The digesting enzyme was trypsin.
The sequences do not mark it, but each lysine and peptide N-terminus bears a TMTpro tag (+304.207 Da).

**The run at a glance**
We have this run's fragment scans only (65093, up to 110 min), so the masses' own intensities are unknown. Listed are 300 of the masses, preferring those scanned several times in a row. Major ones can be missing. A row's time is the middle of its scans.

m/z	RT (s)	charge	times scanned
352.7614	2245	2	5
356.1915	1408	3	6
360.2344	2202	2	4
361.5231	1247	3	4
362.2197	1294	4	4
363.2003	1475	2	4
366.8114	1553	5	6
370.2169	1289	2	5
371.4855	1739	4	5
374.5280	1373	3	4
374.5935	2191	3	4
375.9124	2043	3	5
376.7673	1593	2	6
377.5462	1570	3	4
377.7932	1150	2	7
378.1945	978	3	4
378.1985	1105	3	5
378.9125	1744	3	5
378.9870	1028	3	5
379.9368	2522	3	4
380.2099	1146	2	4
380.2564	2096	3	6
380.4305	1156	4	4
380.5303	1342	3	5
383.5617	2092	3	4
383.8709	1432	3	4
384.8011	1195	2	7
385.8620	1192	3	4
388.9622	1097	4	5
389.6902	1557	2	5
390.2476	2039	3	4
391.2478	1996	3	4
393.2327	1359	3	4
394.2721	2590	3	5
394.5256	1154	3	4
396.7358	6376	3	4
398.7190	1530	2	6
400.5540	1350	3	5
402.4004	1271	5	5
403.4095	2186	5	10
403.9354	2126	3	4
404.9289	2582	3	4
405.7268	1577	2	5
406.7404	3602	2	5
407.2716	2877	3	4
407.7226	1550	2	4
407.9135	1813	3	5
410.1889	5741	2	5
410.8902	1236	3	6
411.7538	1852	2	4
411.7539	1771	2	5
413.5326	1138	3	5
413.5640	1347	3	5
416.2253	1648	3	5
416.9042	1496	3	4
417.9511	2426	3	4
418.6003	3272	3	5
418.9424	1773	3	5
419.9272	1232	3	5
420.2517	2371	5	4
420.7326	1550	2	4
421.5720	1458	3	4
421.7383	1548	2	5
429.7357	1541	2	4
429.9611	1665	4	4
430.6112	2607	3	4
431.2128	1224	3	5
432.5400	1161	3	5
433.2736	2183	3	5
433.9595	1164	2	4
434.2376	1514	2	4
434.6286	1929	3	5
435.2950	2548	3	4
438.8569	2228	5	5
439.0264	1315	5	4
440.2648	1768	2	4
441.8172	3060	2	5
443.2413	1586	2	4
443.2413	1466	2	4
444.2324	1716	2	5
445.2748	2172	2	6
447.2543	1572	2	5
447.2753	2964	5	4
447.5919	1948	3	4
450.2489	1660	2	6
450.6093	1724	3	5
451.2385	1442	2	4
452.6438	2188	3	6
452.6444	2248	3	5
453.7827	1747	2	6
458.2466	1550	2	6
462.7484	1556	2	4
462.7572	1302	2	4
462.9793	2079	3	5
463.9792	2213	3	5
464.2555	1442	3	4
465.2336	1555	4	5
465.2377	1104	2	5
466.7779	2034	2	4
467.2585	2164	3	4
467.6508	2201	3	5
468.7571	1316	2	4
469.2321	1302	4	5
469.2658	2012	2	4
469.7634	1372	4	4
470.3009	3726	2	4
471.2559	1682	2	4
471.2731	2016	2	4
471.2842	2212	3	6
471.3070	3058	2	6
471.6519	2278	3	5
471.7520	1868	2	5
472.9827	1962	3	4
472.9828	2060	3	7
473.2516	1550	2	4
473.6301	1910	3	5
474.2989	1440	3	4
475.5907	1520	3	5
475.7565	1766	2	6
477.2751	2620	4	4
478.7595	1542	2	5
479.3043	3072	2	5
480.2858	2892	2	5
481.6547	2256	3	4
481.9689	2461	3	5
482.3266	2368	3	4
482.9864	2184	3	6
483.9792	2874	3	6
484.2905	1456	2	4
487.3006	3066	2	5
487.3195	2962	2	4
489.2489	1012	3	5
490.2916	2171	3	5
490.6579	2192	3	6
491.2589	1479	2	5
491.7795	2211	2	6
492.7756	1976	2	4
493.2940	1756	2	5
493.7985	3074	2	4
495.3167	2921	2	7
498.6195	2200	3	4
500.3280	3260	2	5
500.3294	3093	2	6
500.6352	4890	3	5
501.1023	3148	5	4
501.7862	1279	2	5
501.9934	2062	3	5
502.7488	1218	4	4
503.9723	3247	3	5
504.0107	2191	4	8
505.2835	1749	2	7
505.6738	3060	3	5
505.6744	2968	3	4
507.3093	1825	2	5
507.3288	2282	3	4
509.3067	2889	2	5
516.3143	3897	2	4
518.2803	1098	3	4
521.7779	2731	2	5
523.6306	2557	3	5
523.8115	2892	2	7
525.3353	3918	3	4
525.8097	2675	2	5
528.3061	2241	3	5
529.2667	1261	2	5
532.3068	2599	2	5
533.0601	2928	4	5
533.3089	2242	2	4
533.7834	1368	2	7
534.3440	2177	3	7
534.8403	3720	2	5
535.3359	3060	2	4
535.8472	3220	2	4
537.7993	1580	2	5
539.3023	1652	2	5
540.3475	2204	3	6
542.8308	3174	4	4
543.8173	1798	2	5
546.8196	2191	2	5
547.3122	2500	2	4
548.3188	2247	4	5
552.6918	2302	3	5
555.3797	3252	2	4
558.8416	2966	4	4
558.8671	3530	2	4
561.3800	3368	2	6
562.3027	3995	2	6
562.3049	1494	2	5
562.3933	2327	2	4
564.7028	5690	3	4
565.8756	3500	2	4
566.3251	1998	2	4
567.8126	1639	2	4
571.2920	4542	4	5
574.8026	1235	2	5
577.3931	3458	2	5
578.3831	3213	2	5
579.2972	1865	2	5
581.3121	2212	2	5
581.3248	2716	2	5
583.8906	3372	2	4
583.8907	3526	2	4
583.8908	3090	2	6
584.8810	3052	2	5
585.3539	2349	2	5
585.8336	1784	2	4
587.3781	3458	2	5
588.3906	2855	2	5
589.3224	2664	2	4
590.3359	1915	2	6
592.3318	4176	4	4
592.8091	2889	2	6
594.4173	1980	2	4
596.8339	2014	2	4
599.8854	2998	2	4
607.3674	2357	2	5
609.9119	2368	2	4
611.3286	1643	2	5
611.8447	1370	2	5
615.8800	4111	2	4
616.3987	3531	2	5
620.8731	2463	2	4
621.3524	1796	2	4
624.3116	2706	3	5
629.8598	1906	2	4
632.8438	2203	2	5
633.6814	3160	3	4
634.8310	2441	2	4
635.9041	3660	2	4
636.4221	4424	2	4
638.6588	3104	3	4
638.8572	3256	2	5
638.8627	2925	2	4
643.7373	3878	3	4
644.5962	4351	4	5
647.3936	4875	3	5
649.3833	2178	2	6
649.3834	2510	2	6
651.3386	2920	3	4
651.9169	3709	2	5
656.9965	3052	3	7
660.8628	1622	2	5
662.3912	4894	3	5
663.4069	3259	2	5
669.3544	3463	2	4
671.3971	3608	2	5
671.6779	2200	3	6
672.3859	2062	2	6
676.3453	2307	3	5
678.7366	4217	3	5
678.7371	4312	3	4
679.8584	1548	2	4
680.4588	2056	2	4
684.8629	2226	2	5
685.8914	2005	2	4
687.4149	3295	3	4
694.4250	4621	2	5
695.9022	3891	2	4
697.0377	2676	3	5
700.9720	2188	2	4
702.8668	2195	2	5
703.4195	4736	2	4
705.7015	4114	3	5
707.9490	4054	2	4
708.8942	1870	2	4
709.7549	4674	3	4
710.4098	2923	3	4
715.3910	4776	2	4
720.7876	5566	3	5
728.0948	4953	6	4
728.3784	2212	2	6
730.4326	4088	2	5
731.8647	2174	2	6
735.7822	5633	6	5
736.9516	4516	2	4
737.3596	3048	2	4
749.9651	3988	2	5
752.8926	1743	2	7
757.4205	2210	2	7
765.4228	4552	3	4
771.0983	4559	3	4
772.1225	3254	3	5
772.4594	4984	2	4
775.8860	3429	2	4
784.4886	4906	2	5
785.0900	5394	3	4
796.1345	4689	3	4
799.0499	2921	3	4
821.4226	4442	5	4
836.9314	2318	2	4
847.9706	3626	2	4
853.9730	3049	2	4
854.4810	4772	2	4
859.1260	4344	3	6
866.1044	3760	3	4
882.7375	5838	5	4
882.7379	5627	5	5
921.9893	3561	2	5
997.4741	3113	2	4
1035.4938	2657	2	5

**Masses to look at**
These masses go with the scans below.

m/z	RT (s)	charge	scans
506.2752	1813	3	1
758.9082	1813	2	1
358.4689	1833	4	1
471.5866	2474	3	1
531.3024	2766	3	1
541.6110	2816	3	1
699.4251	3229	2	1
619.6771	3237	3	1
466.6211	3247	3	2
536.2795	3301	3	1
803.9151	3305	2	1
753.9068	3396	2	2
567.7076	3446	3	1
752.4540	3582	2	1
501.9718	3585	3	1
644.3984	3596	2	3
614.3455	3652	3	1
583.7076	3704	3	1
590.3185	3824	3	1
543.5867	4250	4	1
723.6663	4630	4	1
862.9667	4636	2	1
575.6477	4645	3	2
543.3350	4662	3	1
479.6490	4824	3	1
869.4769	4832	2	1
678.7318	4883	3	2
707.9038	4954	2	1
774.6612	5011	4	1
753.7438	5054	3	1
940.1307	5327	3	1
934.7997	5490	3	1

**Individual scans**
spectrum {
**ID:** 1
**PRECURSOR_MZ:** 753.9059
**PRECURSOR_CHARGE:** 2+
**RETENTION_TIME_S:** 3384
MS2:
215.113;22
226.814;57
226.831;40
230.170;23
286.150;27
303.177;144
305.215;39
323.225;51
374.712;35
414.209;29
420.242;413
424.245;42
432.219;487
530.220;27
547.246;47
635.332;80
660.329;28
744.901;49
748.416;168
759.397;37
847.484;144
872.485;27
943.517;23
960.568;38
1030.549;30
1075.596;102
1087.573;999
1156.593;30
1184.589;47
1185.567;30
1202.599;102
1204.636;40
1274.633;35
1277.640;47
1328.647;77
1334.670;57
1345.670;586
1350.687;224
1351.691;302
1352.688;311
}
Fragment matches: 303.18 y3 +AGR, 432.22 y4 +E, 547.25 y5 +D, 660.33 y6 +I, 759.40 y7 +V, 872.49 y8 +L, 943.52 y9 +A, 1030.55 y10 +S, 1087.57 y11 +G, 420.24 b1 +N[+0.9840], 635.33 b4 +GSA, 748.42 b5 +L, 847.48 b6 +V, 960.57 b7 +I, 1075.60 b8 +D, 1204.64 b9 +E, 215.11 y2-17, 286.15 y3-17, 414.21 y4-18, 530.22 y5-17, 744.90 precursor-18^2, 305.22 whole tag
Best match: N[+0.9840]GSALVIDEAGR
Confidence: firm

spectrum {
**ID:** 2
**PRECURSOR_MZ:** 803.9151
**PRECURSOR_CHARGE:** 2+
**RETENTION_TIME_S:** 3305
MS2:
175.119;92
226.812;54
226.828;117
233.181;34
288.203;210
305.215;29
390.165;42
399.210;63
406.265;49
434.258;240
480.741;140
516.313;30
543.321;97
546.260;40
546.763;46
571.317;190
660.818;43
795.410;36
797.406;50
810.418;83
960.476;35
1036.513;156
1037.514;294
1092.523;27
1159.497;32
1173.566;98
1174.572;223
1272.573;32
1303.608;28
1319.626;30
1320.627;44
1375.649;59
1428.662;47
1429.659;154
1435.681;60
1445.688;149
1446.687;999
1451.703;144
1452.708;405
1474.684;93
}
Fragment matches: 175.12 y1 +R, 288.20 y2 +L, 516.31 y4 +VE, 810.42 y6 +YM, 1036.51 y8 +PE, 1173.57 y9 +H, 434.26 b1 +E, 571.32 b2 +H, 797.41 b4 +PE, 960.48 b5 +Y, 480.74 b5^2, 546.26 b6^2 +M, 1319.63 b8 +VE, 406.27 a1, 543.32 a2, 390.17 internal PEY, 305.22 whole tag, 546.76 b6^2 13C, 1320.63 b8 13C
Best match: EHPEYMVELR
Confidence: firm

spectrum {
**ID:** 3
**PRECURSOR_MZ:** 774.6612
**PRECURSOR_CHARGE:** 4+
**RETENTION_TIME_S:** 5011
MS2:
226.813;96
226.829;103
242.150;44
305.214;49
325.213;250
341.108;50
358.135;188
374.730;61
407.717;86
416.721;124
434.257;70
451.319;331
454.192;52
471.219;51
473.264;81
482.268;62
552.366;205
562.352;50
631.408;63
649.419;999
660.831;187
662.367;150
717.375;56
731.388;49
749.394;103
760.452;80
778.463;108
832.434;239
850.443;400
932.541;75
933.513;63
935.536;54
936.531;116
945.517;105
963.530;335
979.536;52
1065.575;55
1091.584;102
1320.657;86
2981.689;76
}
Fragment matches: 451.32 y1 +K, 552.37 y2 +T, 649.42 y3 +P, 325.21 y3^2, 778.46 y4 +E, 936.53 y6 +SA, 1065.58 y7 +E, 434.26 b1 +E, 662.37 b3 +LD, 749.39 b4 +S, 850.44 b5 +T, 963.53 b6 +I, 1091.58 b7 +Q, 1320.66 b9 +ND, 631.41 y3-18, 760.45 y4-18, 731.39 b4-18, 832.43 b5-18, 945.52 b6-18, 935.54 a6, 242.15 internal IQ, 358.14 internal QND, 471.22 internal IQND, 305.21 whole tag
Best match: ELDSTIQNDLLAGEGGLESAEPTK
Confidence: firm

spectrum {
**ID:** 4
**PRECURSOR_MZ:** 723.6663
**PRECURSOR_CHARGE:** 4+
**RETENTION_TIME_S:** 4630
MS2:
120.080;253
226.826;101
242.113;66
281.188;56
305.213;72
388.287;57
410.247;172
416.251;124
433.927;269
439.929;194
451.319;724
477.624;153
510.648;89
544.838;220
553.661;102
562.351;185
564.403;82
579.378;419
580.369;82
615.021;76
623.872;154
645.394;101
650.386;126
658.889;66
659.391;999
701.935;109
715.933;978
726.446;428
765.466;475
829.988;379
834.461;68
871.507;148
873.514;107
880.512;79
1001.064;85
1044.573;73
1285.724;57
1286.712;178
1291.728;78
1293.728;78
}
Fragment matches: 451.32 y1 +K, 579.38 y2 +Q, 726.45 y3 +F, 873.51 y4 +F, 544.84 b4^2, 623.87 b6^2 +AS, 416.25 b6^3, 659.39 b7^2 +A, 439.93 b7^3, 715.93 b8^2 +I, 477.62 b8^3, 765.47 b9^2 +V, 510.65 b9^3, 829.99 b10^2 +E, 553.66 b10^3, 880.51 b11^2 +T, 562.35 y2-17, 650.39 b7-18^2, 871.51 b11-18^2, 1001.06 b14-18^2, 120.08 immonium F, 305.21 whole tag
Best match: HKVDASAIVETTGTFFQK
Confidence: firm

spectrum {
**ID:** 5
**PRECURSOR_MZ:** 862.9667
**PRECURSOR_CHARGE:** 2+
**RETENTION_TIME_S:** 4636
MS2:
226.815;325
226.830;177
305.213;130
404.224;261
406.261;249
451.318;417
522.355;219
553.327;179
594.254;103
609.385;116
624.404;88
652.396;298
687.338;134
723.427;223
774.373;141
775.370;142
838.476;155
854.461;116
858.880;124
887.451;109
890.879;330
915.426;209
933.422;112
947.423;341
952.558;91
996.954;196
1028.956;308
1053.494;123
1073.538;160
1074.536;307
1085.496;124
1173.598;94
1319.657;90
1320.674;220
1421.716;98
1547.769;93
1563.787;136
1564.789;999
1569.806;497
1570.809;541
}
Fragment matches: 404.22 y4, 687.34 y7 +PGE, 774.37 y8 +S, 887.45 y9 +I, 1073.54 y10 +W, 1319.66 y12 +FV, 406.26 b1 +T, 553.33 b2 +F, 652.40 b3 +V, 838.48 b4 +W, 624.40 a3, 854.46 precursor-17^2, 305.21 whole tag, 775.37 y8 13C
Best match: TFVWISPGEAGTR
Confidence: firm

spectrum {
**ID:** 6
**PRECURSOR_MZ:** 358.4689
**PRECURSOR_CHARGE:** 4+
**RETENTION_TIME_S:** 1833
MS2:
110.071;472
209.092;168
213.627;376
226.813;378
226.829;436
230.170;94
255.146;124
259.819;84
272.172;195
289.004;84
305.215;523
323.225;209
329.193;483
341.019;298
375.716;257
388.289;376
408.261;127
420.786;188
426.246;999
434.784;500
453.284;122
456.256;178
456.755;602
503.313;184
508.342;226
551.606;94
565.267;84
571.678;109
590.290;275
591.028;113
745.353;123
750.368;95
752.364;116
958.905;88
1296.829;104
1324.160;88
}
Fragment matches: 272.17 y2 +PR, 329.19 y3 +G, 426.25 y4 +P, 213.63 y4^2, 434.78 b2^2 +MK, 503.31 b3^2 +H, 255.15 y2-17, 408.26 a1, 110.07 immonium H, 305.22 whole tag
Best match: MKHPGPR
Confidence: firm

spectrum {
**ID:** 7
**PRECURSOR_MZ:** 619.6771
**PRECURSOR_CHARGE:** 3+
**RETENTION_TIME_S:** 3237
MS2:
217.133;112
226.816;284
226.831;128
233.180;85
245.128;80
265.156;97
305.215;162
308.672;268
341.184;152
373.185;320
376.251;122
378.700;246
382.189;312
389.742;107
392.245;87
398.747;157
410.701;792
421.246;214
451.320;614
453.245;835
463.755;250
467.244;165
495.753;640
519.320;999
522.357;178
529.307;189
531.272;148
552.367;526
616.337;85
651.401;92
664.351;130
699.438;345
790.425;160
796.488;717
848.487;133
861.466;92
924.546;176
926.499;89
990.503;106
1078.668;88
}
Fragment matches: 451.32 y1 +K, 552.37 y2 +T, 699.44 y3 +F, 796.49 y4 +P, 398.75 y4^2, 924.55 y6 +GA, 519.32 y7^2 +I, 392.25 b1 +S, 529.31 b2 +H, 265.16 b2^2, 616.34 b3 +S, 308.67 b3^2, 382.19 b4^2 +M[+15.9949], 410.70 b5^2 +G, 467.24 b6^2 +I, 990.50 b7 +G, 495.75 b7^2, 531.27 b8^2 +A, 389.74 y4-18^2, 373.19 b4-18^2, 926.50 b7-64, 217.13 internal PF-28, 245.13 internal PF, 305.22 whole tag
Best match: SHSM[+15.9949]GIGAPFTK
Confidence: firm

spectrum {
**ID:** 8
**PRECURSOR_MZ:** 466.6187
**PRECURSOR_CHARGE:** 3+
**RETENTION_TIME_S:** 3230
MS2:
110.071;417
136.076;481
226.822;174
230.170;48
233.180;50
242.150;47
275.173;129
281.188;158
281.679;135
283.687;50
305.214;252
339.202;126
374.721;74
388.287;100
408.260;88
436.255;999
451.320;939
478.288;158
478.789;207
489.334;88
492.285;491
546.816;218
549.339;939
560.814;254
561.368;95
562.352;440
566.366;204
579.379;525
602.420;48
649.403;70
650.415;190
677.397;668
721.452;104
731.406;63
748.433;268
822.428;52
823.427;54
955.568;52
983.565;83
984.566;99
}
Fragment matches: 451.32 y1 +K, 579.38 y2 +Q, 650.42 y3 +A, 721.45 y4 +A, 436.26 b1 +M, 549.34 b2 +L, 677.40 b3 +Q, 748.43 b4 +A, 561.37 y2-18, 562.35 y2-17, 281.68 y2-17^2, 731.41 b4-17, 408.26 a1, 649.40 a3, 242.15 internal LQ, 305.21 whole tag
Best match: MLQAAQK
Confidence: firm

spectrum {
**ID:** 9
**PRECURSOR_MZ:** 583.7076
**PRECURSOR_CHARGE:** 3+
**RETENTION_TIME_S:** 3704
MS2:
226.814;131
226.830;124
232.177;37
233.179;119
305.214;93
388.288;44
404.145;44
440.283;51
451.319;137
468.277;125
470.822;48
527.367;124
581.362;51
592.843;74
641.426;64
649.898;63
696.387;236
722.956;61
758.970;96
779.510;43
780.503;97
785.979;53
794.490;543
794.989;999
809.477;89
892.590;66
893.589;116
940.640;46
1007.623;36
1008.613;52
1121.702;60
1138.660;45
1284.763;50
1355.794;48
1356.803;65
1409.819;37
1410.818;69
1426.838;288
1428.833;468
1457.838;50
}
Fragment matches: 451.32 y1 +K, 940.64 y3 +GK, 470.82 y3^2, 527.37 y4^2 +I, 641.43 y6^2 +ID, 468.28 b1 +Y, 581.36 b2 +I, 696.39 b3 +D, 809.48 b4 +I, 649.90 b6^2 +GK, 440.28 a1, 305.21 whole tag
Best match: YIDIGKK
Confidence: good

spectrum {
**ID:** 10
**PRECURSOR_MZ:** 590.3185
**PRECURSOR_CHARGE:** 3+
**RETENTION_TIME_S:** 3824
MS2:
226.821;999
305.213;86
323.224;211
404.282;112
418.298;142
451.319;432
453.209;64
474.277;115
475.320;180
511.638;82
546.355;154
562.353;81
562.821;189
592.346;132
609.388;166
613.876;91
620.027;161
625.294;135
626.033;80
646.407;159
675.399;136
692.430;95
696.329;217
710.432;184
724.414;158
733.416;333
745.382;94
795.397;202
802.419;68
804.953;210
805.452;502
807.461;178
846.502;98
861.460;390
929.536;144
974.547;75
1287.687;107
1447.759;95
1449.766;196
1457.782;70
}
Fragment matches: 453.21 y3 +YDR, 625.29 y5 +TA, 696.33 y6 +A, 795.40 y7 +V, 404.28 b1 +V, 475.32 b2 +A, 546.36 b3 +A, 675.40 b4 +E, 861.46 b6 +EG, 974.55 b7 +I, 305.21 whole tag
Best match: VAAEEGIVATAYDR
Confidence: firm

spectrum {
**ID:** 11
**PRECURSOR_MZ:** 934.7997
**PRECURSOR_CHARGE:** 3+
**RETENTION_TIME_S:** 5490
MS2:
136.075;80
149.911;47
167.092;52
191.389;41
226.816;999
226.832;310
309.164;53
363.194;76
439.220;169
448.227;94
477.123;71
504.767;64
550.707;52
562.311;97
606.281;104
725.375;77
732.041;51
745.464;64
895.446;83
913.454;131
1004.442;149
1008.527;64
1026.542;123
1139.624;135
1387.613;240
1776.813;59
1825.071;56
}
Fragment matches: 606.28 y4, 1004.44 y7 +PWD, 1387.61 y11, 562.31 b2 +QE, 725.38 b3 +Y, 913.45 b5 +TS, 1026.54 b6 +L, 1139.62 b7 +L, 895.45 b5-18, 1008.53 b6-18, 136.08 immonium Y
Best match: QEYTSLLYIPSQAPWDMWNR
Confidence: good

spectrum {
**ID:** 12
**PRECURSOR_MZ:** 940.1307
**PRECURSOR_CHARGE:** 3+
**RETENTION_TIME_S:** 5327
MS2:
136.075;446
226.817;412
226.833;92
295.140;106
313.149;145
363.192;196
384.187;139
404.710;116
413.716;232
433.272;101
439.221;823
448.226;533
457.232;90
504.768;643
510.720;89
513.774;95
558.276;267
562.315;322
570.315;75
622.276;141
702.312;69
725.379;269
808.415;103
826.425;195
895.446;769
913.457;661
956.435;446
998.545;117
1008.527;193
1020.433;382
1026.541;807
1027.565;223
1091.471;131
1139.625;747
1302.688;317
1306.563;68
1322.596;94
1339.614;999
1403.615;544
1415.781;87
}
Compared with scan 11, this peptide measures about 15.99 Da heavier. Shared peaks include scan 11's b2, b3, b5, b6 and b7. Shifted by that mass: that scan's y4 to 622.28, y7 to 1020.43, y11 to 1403.62.
Fragment matches: 622.28 y4, 1020.43 y7 +PWD, 510.72 y7^2, 1091.47 y8 +A, 1306.56 y10 +SQ, 1403.62 y11 +P, 702.31 y11^2, 433.27 b1 +Q, 562.32 b2 +E, 725.38 b3 +Y, 826.43 b4 +T, 913.46 b5 +S, 1026.54 b6 +L, 1139.63 b7 +L, 1302.69 b8 +Y, 1415.78 b9 +I, 457.23 y3-18, 558.28 y4-64, 956.44 y7-64, 1339.61 y11-64, 808.42 b4-18, 895.45 b5-18, 1008.53 b6-18, 998.55 a6, 295.14 internal PSQ-18, 313.15 internal PSQ, 384.19 internal PSQA, 136.08 immonium Y
Best match: QEYTSLLYIPSQAPWDM[+15.9949]WNR
Confidence: firm

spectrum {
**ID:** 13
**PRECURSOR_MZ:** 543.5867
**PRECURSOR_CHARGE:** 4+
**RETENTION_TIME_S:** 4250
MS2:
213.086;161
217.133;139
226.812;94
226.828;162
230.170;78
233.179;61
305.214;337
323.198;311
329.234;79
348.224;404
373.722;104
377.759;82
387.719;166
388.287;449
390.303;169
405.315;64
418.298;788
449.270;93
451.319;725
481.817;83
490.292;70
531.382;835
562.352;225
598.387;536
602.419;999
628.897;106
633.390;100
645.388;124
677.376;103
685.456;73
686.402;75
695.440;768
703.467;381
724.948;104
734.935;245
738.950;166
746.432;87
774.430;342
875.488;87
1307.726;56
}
Fragment matches: 451.32 y1 +K, 598.39 y2 +F, 695.44 y3 +P, 348.22 y3^2, 628.90 y5^2 +KE, 686.40 y6^2 +D, 734.94 y7^2 +P, 490.29 y7^3, 418.30 b1 +L, 531.38 b2 +I, 602.42 b3 +A, 703.47 b4 +T, 738.95 b8^2, 685.46 b4-18, 390.30 a1, 213.09 internal PD, 562.35 internal KE, 645.39 internal PDK, 677.38 internal DKE, 746.43 internal TPDK, 774.43 internal PDKE, 305.21 whole tag
Best match: LIATPDKEPFK
Confidence: firm

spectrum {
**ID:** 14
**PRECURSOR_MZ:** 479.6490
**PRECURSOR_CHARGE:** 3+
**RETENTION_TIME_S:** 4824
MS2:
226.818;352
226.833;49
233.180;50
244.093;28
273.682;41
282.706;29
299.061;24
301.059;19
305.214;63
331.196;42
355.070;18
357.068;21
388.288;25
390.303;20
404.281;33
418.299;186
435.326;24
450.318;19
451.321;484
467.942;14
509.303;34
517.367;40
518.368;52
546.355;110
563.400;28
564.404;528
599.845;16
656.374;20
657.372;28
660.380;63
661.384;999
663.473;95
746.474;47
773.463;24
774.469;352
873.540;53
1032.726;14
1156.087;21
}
Fragment matches: 451.32 y1 +K, 564.40 y2 +L, 282.71 y2^2, 663.47 y3 +V, 418.30 b1 +L, 546.36 b2 +Q, 661.38 b3 +D, 774.47 b4 +L, 873.54 b5 +V, 390.30 a1, 746.47 a4, 244.09 internal QD, 305.21 whole tag
Best match: LQDLVLK
Confidence: firm

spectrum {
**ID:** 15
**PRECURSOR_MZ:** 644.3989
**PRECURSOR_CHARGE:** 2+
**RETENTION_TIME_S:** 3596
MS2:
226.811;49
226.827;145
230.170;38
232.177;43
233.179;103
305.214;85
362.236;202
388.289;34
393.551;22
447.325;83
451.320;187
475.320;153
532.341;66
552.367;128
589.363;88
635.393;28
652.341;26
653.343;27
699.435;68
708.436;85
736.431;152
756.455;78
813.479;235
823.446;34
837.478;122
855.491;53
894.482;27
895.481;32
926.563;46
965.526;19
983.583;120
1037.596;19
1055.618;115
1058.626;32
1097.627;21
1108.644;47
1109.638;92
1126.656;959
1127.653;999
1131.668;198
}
Fragment matches: 451.32 y1 +K, 552.37 y2 +T, 699.44 y3 +F, 756.46 y4 +G, 813.48 y5 +G, 926.56 y6 +I, 362.24 b1 +G, 475.32 b2 +I, 532.34 b3 +G, 589.36 b4 +G, 736.43 b5 +F, 837.48 b6 +T, 447.33 a2, 708.44 a5, 635.39 precursor-18^2, 305.21 whole tag
Best match: GIGGFTK
Confidence: firm

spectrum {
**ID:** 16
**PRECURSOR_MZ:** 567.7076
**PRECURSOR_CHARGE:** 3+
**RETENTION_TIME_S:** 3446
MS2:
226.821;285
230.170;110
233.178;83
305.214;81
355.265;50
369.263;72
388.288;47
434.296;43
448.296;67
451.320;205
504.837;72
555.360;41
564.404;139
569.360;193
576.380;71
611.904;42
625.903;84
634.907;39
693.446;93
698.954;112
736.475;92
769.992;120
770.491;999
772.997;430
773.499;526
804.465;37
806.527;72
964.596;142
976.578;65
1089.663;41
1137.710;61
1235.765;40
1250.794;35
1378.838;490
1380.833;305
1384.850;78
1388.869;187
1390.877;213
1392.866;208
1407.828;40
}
Fragment matches: 451.32 y1 +K, 564.40 y2 +L, 693.45 y3 +E, 806.53 y4 +L, 964.60 y6 +GT, 369.26 b1^2 +K, 448.30 b3^2 +GT, 504.84 b4^2 +L, 1137.71 b5 +E, 569.36 b5^2, 1250.79 b6 +L, 625.90 b6^2, 434.30 y1-17, 305.21 whole tag
Best match: KGTLELK
Confidence: firm

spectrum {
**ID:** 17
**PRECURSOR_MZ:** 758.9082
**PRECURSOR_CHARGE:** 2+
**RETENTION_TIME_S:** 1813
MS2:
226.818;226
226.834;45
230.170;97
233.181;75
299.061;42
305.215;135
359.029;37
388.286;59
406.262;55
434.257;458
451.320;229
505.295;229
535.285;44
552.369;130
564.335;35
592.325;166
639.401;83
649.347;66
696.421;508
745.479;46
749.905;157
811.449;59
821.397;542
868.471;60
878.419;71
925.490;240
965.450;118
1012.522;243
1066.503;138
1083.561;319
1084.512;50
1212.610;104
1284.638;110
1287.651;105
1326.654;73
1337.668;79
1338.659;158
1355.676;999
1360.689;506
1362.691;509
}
Fragment matches: 451.32 y1 +K, 552.37 y2 +T, 639.40 y3 +S, 696.42 y4 +G, 811.45 y5 +D, 868.47 y6 +G, 925.49 y7 +G, 1012.52 y8 +S, 1083.56 y9 +A, 434.26 b1 +E, 505.30 b2 +A, 592.33 b3 +S, 649.35 b4 +G, 821.40 b6 +GD, 878.42 b7 +G, 965.45 b8 +S, 1066.50 b9 +T, 406.26 a1, 564.34 a3, 749.91 precursor-18^2, 305.22 whole tag
Best match: EASGGDGSTK
Confidence: firm

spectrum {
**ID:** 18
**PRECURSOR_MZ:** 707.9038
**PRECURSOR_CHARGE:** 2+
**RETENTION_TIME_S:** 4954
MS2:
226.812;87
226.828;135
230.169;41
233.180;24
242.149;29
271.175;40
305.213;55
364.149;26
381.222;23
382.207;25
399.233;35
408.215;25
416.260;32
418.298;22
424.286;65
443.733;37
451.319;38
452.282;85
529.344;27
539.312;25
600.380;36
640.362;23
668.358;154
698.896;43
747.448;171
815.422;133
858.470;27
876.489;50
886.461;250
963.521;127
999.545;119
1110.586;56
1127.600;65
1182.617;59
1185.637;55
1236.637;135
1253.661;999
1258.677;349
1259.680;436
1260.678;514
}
Fragment matches: 416.26 y3 +QLR, 529.34 y4 +L, 600.38 y5 +A, 747.45 y6 +F, 876.49 y7 +E, 963.52 y8 +S, 452.28 b1 +F, 539.31 b2 +S, 668.36 b3 +E, 815.42 b4 +F, 886.46 b5 +A, 999.55 b6 +L, 1127.60 b7 +Q, 271.18 y2-17, 399.23 y3-17, 424.29 a1, 640.36 a3, 858.47 a5, 698.90 precursor-18^2, 364.15 internal SEF, 305.21 whole tag
Best match: FSEFALQLR
Confidence: firm

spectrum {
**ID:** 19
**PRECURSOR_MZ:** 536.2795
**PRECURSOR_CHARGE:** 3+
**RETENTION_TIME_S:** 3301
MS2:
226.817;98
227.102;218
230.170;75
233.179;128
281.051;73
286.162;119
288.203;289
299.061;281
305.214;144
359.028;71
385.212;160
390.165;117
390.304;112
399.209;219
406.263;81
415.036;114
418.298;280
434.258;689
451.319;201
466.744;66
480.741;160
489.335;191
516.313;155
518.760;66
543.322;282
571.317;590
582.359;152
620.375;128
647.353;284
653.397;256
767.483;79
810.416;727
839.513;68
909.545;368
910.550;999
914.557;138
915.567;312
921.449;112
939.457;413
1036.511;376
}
Same neutral mass as scan 2, in a different charge state and at about the same time. Shared peaks include that scan's b1, b2, b5^2, y2, y4, y6 and y8.
Fragment matches: 288.20 y2 +LR, 516.31 y4 +VE, 647.35 y5 +M, 810.42 y6 +Y, 939.46 y7 +E, 1036.51 y8 +P, 518.76 y8^2, 434.26 b1 +E, 571.32 b2 +H, 286.16 b2^2, 399.21 b4^2 +PE, 480.74 b5^2 +Y, 921.45 y7-18, 406.26 a1, 543.32 a2, 227.10 internal PE, 390.17 internal PEY, 305.21 whole tag
Best match: EHPEYMVELR
Confidence: firm

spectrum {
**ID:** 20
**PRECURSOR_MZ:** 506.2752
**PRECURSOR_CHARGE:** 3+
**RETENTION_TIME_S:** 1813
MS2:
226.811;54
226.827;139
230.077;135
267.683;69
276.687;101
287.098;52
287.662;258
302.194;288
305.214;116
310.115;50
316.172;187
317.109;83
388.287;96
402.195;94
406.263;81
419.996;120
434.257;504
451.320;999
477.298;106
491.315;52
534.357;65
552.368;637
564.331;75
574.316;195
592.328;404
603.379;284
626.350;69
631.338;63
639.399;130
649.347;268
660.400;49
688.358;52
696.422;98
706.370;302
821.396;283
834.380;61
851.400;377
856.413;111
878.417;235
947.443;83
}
Same neutral mass as scan 17, at another charge and at about the same time. Shared peaks include that scan's b3, b4, b6, b7, y1, y2, y3 and y4.
Fragment matches: 451.32 y1 +K, 552.37 y2 +T, 276.69 y2^2, 639.40 y3 +S, 696.42 y4 +G, 434.26 b1 +E, 592.33 b3 +AS, 649.35 b4 +G, 706.37 b5 +G, 821.40 b6 +D, 878.42 b7 +G, 534.36 y2-18, 267.68 y2-18^2, 574.32 b3-18, 631.34 b4-18, 688.36 b5-18, 947.44 b8-18, 406.26 a1, 477.30 a2, 564.33 a3, 230.08 internal GGD, 287.10 internal GGDG, 317.11 internal SGGD, 305.21 whole tag
Best match: EASGGDGSTK
Confidence: firm

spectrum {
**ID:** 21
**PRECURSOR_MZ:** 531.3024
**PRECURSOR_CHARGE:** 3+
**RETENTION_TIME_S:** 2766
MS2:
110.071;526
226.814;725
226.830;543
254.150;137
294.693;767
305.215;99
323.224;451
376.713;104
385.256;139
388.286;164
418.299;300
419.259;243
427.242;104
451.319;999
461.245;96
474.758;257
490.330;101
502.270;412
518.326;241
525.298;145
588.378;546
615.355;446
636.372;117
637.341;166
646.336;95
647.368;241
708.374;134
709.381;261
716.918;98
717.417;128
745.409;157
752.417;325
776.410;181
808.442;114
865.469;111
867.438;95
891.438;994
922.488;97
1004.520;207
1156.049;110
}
Fragment matches: 451.32 y1 +K, 588.38 y2 +H, 294.69 y2^2, 419.26 b1 +N, 518.33 b2 +V, 647.37 b3 +E, 776.41 b4 +Q[+0.9840], 891.44 b5 +D, 1004.52 b6 +I, 490.33 a2, 525.30 precursor-18^3, 110.07 immonium H, 305.22 whole tag
Best match: NVEQ[+0.9840]DIHK
Confidence: firm

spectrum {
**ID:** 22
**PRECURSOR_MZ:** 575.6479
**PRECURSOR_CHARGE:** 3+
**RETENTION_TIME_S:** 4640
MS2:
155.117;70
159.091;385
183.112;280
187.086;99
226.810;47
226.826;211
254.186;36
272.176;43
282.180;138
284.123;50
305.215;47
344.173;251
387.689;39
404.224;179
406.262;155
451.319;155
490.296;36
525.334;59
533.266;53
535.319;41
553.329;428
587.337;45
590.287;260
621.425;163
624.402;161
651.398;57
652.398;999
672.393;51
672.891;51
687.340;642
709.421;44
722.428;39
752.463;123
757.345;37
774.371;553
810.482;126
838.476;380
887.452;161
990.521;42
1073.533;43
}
Same neutral mass as scan 5, in a different charge state and at about the same time. Shared peaks include that scan's b2, b3, b4, y4, y7, y8, y9 and y10.
Fragment matches: 404.22 y4, 533.27 y5 +E, 590.29 y6 +G, 687.34 y7 +P, 344.17 y7^2, 774.37 y8 +S, 387.69 y8^2, 887.45 y9 +I, 1073.53 y10 +W, 406.26 b1 +T, 553.33 b2 +F, 652.40 b3 +V, 838.48 b4 +W, 757.35 y8-17, 535.32 b2-18, 525.33 a2, 624.40 a3, 810.48 a4, 284.12 internal PGE, 159.09 immonium W, 305.22 whole tag
Best match: TFVWISPGEAGTR
Confidence: firm

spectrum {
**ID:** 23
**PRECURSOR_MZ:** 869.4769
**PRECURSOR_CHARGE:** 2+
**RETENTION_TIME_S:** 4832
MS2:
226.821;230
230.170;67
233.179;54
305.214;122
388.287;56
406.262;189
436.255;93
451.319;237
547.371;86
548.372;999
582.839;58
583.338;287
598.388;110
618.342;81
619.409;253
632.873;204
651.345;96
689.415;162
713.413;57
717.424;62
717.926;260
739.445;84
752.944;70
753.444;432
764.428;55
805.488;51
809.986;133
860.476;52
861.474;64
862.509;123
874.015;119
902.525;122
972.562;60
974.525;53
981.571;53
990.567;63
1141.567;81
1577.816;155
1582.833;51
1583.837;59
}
Fragment matches: 451.32 y1 +K, 598.39 y2 +F, 713.41 y3 +D, 860.48 y4 +F, 974.53 y5 +N, 436.26 b1 +M, 651.35 b3 +TN, 764.43 b4 +I, 305.21 whole tag
Best match: MTNINFDFK
Confidence: good

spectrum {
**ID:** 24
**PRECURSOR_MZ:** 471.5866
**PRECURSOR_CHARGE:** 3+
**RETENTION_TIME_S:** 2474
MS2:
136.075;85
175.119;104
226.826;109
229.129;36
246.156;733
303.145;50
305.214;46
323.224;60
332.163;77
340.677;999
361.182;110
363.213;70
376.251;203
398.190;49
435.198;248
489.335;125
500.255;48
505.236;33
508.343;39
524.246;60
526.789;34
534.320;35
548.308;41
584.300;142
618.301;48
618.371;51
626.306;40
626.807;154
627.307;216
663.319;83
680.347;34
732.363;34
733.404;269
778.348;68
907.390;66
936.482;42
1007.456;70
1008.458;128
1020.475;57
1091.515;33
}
Fragment matches: 175.12 y1 +R, 246.16 y2 +A, 361.18 y3 +D, 680.35 y5 +YR, 340.68 y5^2, 398.19 y6^2 +D, 376.25 b1 +A, 489.34 b2 +L, 618.37 b3 +E, 733.40 b4 +D, 526.79 b6^2 +YR, 584.30 b7^2 +D, 229.13 y2-17, 500.26 y4-17, 663.32 y5-17, 332.16 y5-17^2, 778.35 y6-17, 907.39 y7-17, 1020.48 y8-17, 435.20 internal DYR, 136.08 immonium Y, 305.21 whole tag
Best match: ALEDYRDAR
Confidence: firm

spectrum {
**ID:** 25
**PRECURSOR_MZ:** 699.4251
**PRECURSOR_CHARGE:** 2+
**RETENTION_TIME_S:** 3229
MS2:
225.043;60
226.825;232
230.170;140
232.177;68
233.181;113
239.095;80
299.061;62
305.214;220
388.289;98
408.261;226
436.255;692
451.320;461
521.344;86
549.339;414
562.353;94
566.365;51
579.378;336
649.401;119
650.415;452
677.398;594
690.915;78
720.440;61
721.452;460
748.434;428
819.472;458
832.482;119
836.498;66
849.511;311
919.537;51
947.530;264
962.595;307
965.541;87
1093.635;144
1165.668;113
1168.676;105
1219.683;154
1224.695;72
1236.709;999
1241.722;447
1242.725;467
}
The same neutral mass as scan 8, at another charge and at about the same time. Shared peaks include that scan's b1, b2, b3, b4, y1, y2, y3 and y4.
Fragment matches: 451.32 y1 +K, 579.38 y2 +Q, 650.42 y3 +A, 721.45 y4 +A, 849.51 y5 +Q, 962.60 y6 +L, 436.26 b1 +M, 549.34 b2 +L, 677.40 b3 +Q, 748.43 b4 +A, 819.47 b5 +A, 947.53 b6 +Q, 562.35 y2-17, 832.48 y5-17, 408.26 a1, 521.34 a2, 649.40 a3, 720.44 a4, 919.54 a6, 690.92 precursor-17^2, 305.21 whole tag
Best match: MLQAAQK
Confidence: firm

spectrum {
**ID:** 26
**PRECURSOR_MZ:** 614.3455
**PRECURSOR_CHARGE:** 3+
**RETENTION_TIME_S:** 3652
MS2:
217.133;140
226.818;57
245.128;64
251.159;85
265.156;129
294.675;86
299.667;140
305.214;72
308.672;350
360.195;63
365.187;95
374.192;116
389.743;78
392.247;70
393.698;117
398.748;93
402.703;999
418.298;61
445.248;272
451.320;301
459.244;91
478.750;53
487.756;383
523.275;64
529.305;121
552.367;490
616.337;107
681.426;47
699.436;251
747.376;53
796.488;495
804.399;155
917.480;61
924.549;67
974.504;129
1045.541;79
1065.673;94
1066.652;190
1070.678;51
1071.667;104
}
Against scan 7, the neutral mass is about 15.99 Da lighter. Shared peaks include scan 7's b3, b3^2, y1, y2, y3, y4, y4^2 and y6. Shifted by that mass, divided by the ion's charge: scan 7's b4^2 to 374.19, b5^2 to 402.70, b6^2 to 459.24, b7 to 974.50, b7^2 to 487.76.
Fragment matches: 451.32 y1 +K, 552.37 y2 +T, 699.44 y3 +F, 796.49 y4 +P, 398.75 y4^2, 924.55 y6 +GA, 392.25 b1 +S, 529.31 b2 +H, 265.16 b2^2, 616.34 b3 +S, 308.67 b3^2, 747.38 b4 +M, 374.19 b4^2, 804.40 b5 +G, 402.70 b5^2, 917.48 b6 +I, 459.24 b6^2, 974.50 b7 +G, 487.76 b7^2, 1045.54 b8 +A, 523.28 b8^2, 681.43 y3-18, 389.74 y4-18^2, 299.67 b3-18^2, 365.19 b4-18^2, 393.70 b5-18^2, 478.75 b7-18^2, 217.13 internal PF-28, 245.13 internal PF, 305.21 whole tag
Best match: SHSMGIGAPFTK
Confidence: firm

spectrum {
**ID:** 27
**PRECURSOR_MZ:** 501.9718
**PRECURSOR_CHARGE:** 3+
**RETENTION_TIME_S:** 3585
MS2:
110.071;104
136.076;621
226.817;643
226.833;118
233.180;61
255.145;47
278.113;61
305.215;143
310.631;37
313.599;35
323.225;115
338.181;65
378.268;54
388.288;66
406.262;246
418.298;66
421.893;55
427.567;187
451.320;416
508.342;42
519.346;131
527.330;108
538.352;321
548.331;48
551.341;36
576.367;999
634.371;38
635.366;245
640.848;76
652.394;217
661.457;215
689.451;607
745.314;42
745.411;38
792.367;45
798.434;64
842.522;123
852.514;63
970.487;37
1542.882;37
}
Fragment matches: 451.32 y1 +K, 538.35 y2 +S, 652.39 y3 +N, 406.26 b1 +T, 519.35 b2 +I, 576.37 b3 +G, 689.45 b4 +L, 852.51 b5 +Y, 635.37 y3-17, 798.43 y4-17, 378.27 a1, 661.46 a4, 278.11 internal YN, 136.08 immonium Y, 305.22 whole tag
Best match: TIGLYNSK
Confidence: firm

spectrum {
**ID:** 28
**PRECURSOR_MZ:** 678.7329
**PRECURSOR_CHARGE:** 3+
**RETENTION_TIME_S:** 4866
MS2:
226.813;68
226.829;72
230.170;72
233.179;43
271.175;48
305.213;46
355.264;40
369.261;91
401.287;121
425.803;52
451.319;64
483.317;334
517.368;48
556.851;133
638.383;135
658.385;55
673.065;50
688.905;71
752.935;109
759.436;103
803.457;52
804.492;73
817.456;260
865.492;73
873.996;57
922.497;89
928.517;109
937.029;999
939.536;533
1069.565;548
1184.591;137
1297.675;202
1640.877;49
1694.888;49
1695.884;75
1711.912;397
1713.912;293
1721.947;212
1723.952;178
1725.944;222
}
Fragment matches: 401.29 y3 +LLR, 658.39 y5 +QE, 759.44 y6 +T, 922.50 y7 +Y, 1069.57 y8 +F, 1184.59 y9 +D, 1297.68 y10 +L, 369.26 b1^2 +K, 425.80 b2^2 +L, 483.32 b3^2 +D, 556.85 b4^2 +F, 638.38 b5^2 +Y, 688.91 b6^2 +T, 752.94 b7^2 +Q, 817.46 b8^2 +E, 874.00 b9^2 +L, 271.18 y2-17, 865.49 b9-17^2, 305.21 whole tag
Best match: KLDFYTQELLR
Confidence: firm

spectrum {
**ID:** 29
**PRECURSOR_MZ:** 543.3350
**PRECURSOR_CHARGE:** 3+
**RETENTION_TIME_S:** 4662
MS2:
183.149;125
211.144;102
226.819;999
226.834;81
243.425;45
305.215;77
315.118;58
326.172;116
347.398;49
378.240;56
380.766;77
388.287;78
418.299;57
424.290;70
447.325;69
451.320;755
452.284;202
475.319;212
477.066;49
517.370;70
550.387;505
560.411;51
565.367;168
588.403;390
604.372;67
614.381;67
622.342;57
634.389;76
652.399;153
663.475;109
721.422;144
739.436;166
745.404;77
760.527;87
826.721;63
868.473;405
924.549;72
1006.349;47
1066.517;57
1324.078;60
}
Fragment matches: 451.32 y1 +K, 550.39 y2 +V, 663.48 y3 +L, 760.53 y4 +P, 380.77 y4^2, 452.28 b1 +F, 565.37 b2 +L, 652.40 b3 +S, 739.44 b4 +S, 868.47 b5 +E, 634.39 b3-18, 721.42 b4-18, 424.29 a1, 183.15 internal PL-28, 211.14 internal PL, 305.22 whole tag
Best match: FLSSEPLVK
Confidence: firm

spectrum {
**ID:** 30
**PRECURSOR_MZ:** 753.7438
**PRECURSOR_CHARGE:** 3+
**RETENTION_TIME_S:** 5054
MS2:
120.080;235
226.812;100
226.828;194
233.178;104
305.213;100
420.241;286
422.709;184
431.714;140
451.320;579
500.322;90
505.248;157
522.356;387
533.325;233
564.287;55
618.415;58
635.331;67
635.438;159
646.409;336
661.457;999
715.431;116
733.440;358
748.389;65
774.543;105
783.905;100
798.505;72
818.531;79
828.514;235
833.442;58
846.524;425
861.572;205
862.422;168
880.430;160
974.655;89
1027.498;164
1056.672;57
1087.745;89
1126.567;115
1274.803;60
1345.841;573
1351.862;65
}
Fragment matches: 451.32 y1 +K, 522.36 y2 +A, 635.44 y3 +L, 798.51 y4 +Y, 635.33 b4, 880.43 b7 +GTS, 1027.50 b8 +F, 1126.57 b9 +V, 618.42 y3-17, 862.42 b7-18, 120.08 immonium F, 305.21 whole tag
Best match: ADGSGTSFVFTSYLAK
Confidence: firm
Another precursor seems to contribute: DLISLPLK/2 at m/z 753.99, with 533.33 b2, 646.41 b3, 661.46 y3, 733.44 b4, 774.54 y4, 846.52 b5, 861.57 y5, 974.66 y6, 1087.75 y7

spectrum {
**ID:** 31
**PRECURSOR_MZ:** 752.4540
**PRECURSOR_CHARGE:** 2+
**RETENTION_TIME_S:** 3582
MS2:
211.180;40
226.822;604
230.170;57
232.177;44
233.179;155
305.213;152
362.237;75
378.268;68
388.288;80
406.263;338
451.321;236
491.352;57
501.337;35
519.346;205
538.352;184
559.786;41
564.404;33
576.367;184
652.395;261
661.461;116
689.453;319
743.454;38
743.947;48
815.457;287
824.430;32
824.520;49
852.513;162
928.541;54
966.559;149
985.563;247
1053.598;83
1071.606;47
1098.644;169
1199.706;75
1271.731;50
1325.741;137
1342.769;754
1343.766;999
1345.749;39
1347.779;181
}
The same neutral mass as scan 27, in a different charge state and at about the same time. Recurring here: that scan's b1, b2, b3, b4, b5, y1, y2 and y3.
Fragment matches: 451.32 y1 +K, 538.35 y2 +S, 652.40 y3 +N, 815.46 y4 +Y, 928.54 y5 +L, 985.56 y6 +G, 1098.64 y7 +I, 406.26 b1 +T, 519.35 b2 +I, 576.37 b3 +G, 689.45 b4 +L, 852.51 b5 +Y, 966.56 b6 +N, 1053.60 b7 +S, 501.34 b2-18, 378.27 a1, 491.35 a2, 661.46 a4, 824.52 a5, 743.45 precursor-18^2, 743.95 precursor-17^2, 305.21 whole tag
Best match: TIGLYNSK
Confidence: firm

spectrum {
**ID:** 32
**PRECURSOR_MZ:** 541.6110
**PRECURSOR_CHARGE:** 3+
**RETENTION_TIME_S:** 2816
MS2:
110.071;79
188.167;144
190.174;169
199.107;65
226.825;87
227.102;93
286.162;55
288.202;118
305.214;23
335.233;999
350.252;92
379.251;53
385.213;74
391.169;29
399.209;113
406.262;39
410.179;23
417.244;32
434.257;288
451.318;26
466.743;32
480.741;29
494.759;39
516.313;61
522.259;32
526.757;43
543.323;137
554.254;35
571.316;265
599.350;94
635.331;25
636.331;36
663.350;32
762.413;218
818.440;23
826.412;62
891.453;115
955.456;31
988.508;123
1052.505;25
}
Compared with scan 19, the neutral mass is about 15.99 Da heavier. Shared peaks include scan 19's b1, b2, b2^2, b4^2, b5^2, y2 and y4. Shifted by that mass, divided by the ion's charge: scan 19's y5 to 663.35, y6 to 826.41, y7 to 955.46, y8 to 1052.51, y8^2 to 526.76.
Fragment matches: 288.20 y2 +LR, 417.24 y3 +E, 516.31 y4 +V, 663.35 y5 +M[+15.9949], 826.41 y6 +Y, 955.46 y7 +E, 1052.51 y8 +P, 526.76 y8^2, 434.26 b1 +E, 571.32 b2 +H, 286.16 b2^2, 399.21 b4^2 +PE, 480.74 b5^2 +Y, 554.25 b6^2 +M[+15.9949], 599.35 y5-64, 762.41 y6-64, 891.45 y7-64, 988.51 y8-64, 494.76 y8-64^2, 406.26 a1, 543.32 a2, 110.07 immonium H, 305.21 whole tag
Best match: EHPEYM[+15.9949]VELR
Confidence: firm

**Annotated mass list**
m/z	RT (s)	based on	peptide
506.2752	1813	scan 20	EASGGDGSTK
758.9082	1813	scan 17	EASGGDGSTK
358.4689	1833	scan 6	MKHPGPR
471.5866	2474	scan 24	ALEDYRDAR
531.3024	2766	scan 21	NVEQ[+0.9840]DIHK
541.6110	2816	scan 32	EHPEYM[+15.9949]VELR
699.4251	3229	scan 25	MLQAAQK
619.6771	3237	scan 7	SHSM[+15.9949]GIGAPFTK
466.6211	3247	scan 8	MLQAAQK
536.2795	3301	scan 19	EHPEYMVELR
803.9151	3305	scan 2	EHPEYMVELR
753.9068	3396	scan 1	N[+0.9840]GSALVIDEAGR
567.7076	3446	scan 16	KGTLELK
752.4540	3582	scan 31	TIGLYNSK
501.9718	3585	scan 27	TIGLYNSK
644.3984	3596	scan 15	GIGGFTK
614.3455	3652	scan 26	SHSMGIGAPFTK
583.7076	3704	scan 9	YIDIGKK
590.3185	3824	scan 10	VAAEEGIVATAYDR
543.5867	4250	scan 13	LIATPDKEPFK
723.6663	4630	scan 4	HKVDASAIVETTGTFFQK
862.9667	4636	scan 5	TFVWISPGEAGTR
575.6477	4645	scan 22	TFVWISPGEAGTR
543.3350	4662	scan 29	FLSSEPLVK
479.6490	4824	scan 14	LQDLVLK
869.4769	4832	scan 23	MTNINFDFK
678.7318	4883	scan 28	KLDFYTQELLR
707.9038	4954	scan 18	FSEFALQLR
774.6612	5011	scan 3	ELDSTIQNDLLAGEGGLESAEPTK
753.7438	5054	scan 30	ADGSGTSFVFTSYLAK
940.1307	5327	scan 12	QEYTSLLYIPSQAPWDM[+15.9949]WNR
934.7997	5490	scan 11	QEYTSLLYIPSQAPWDMWNR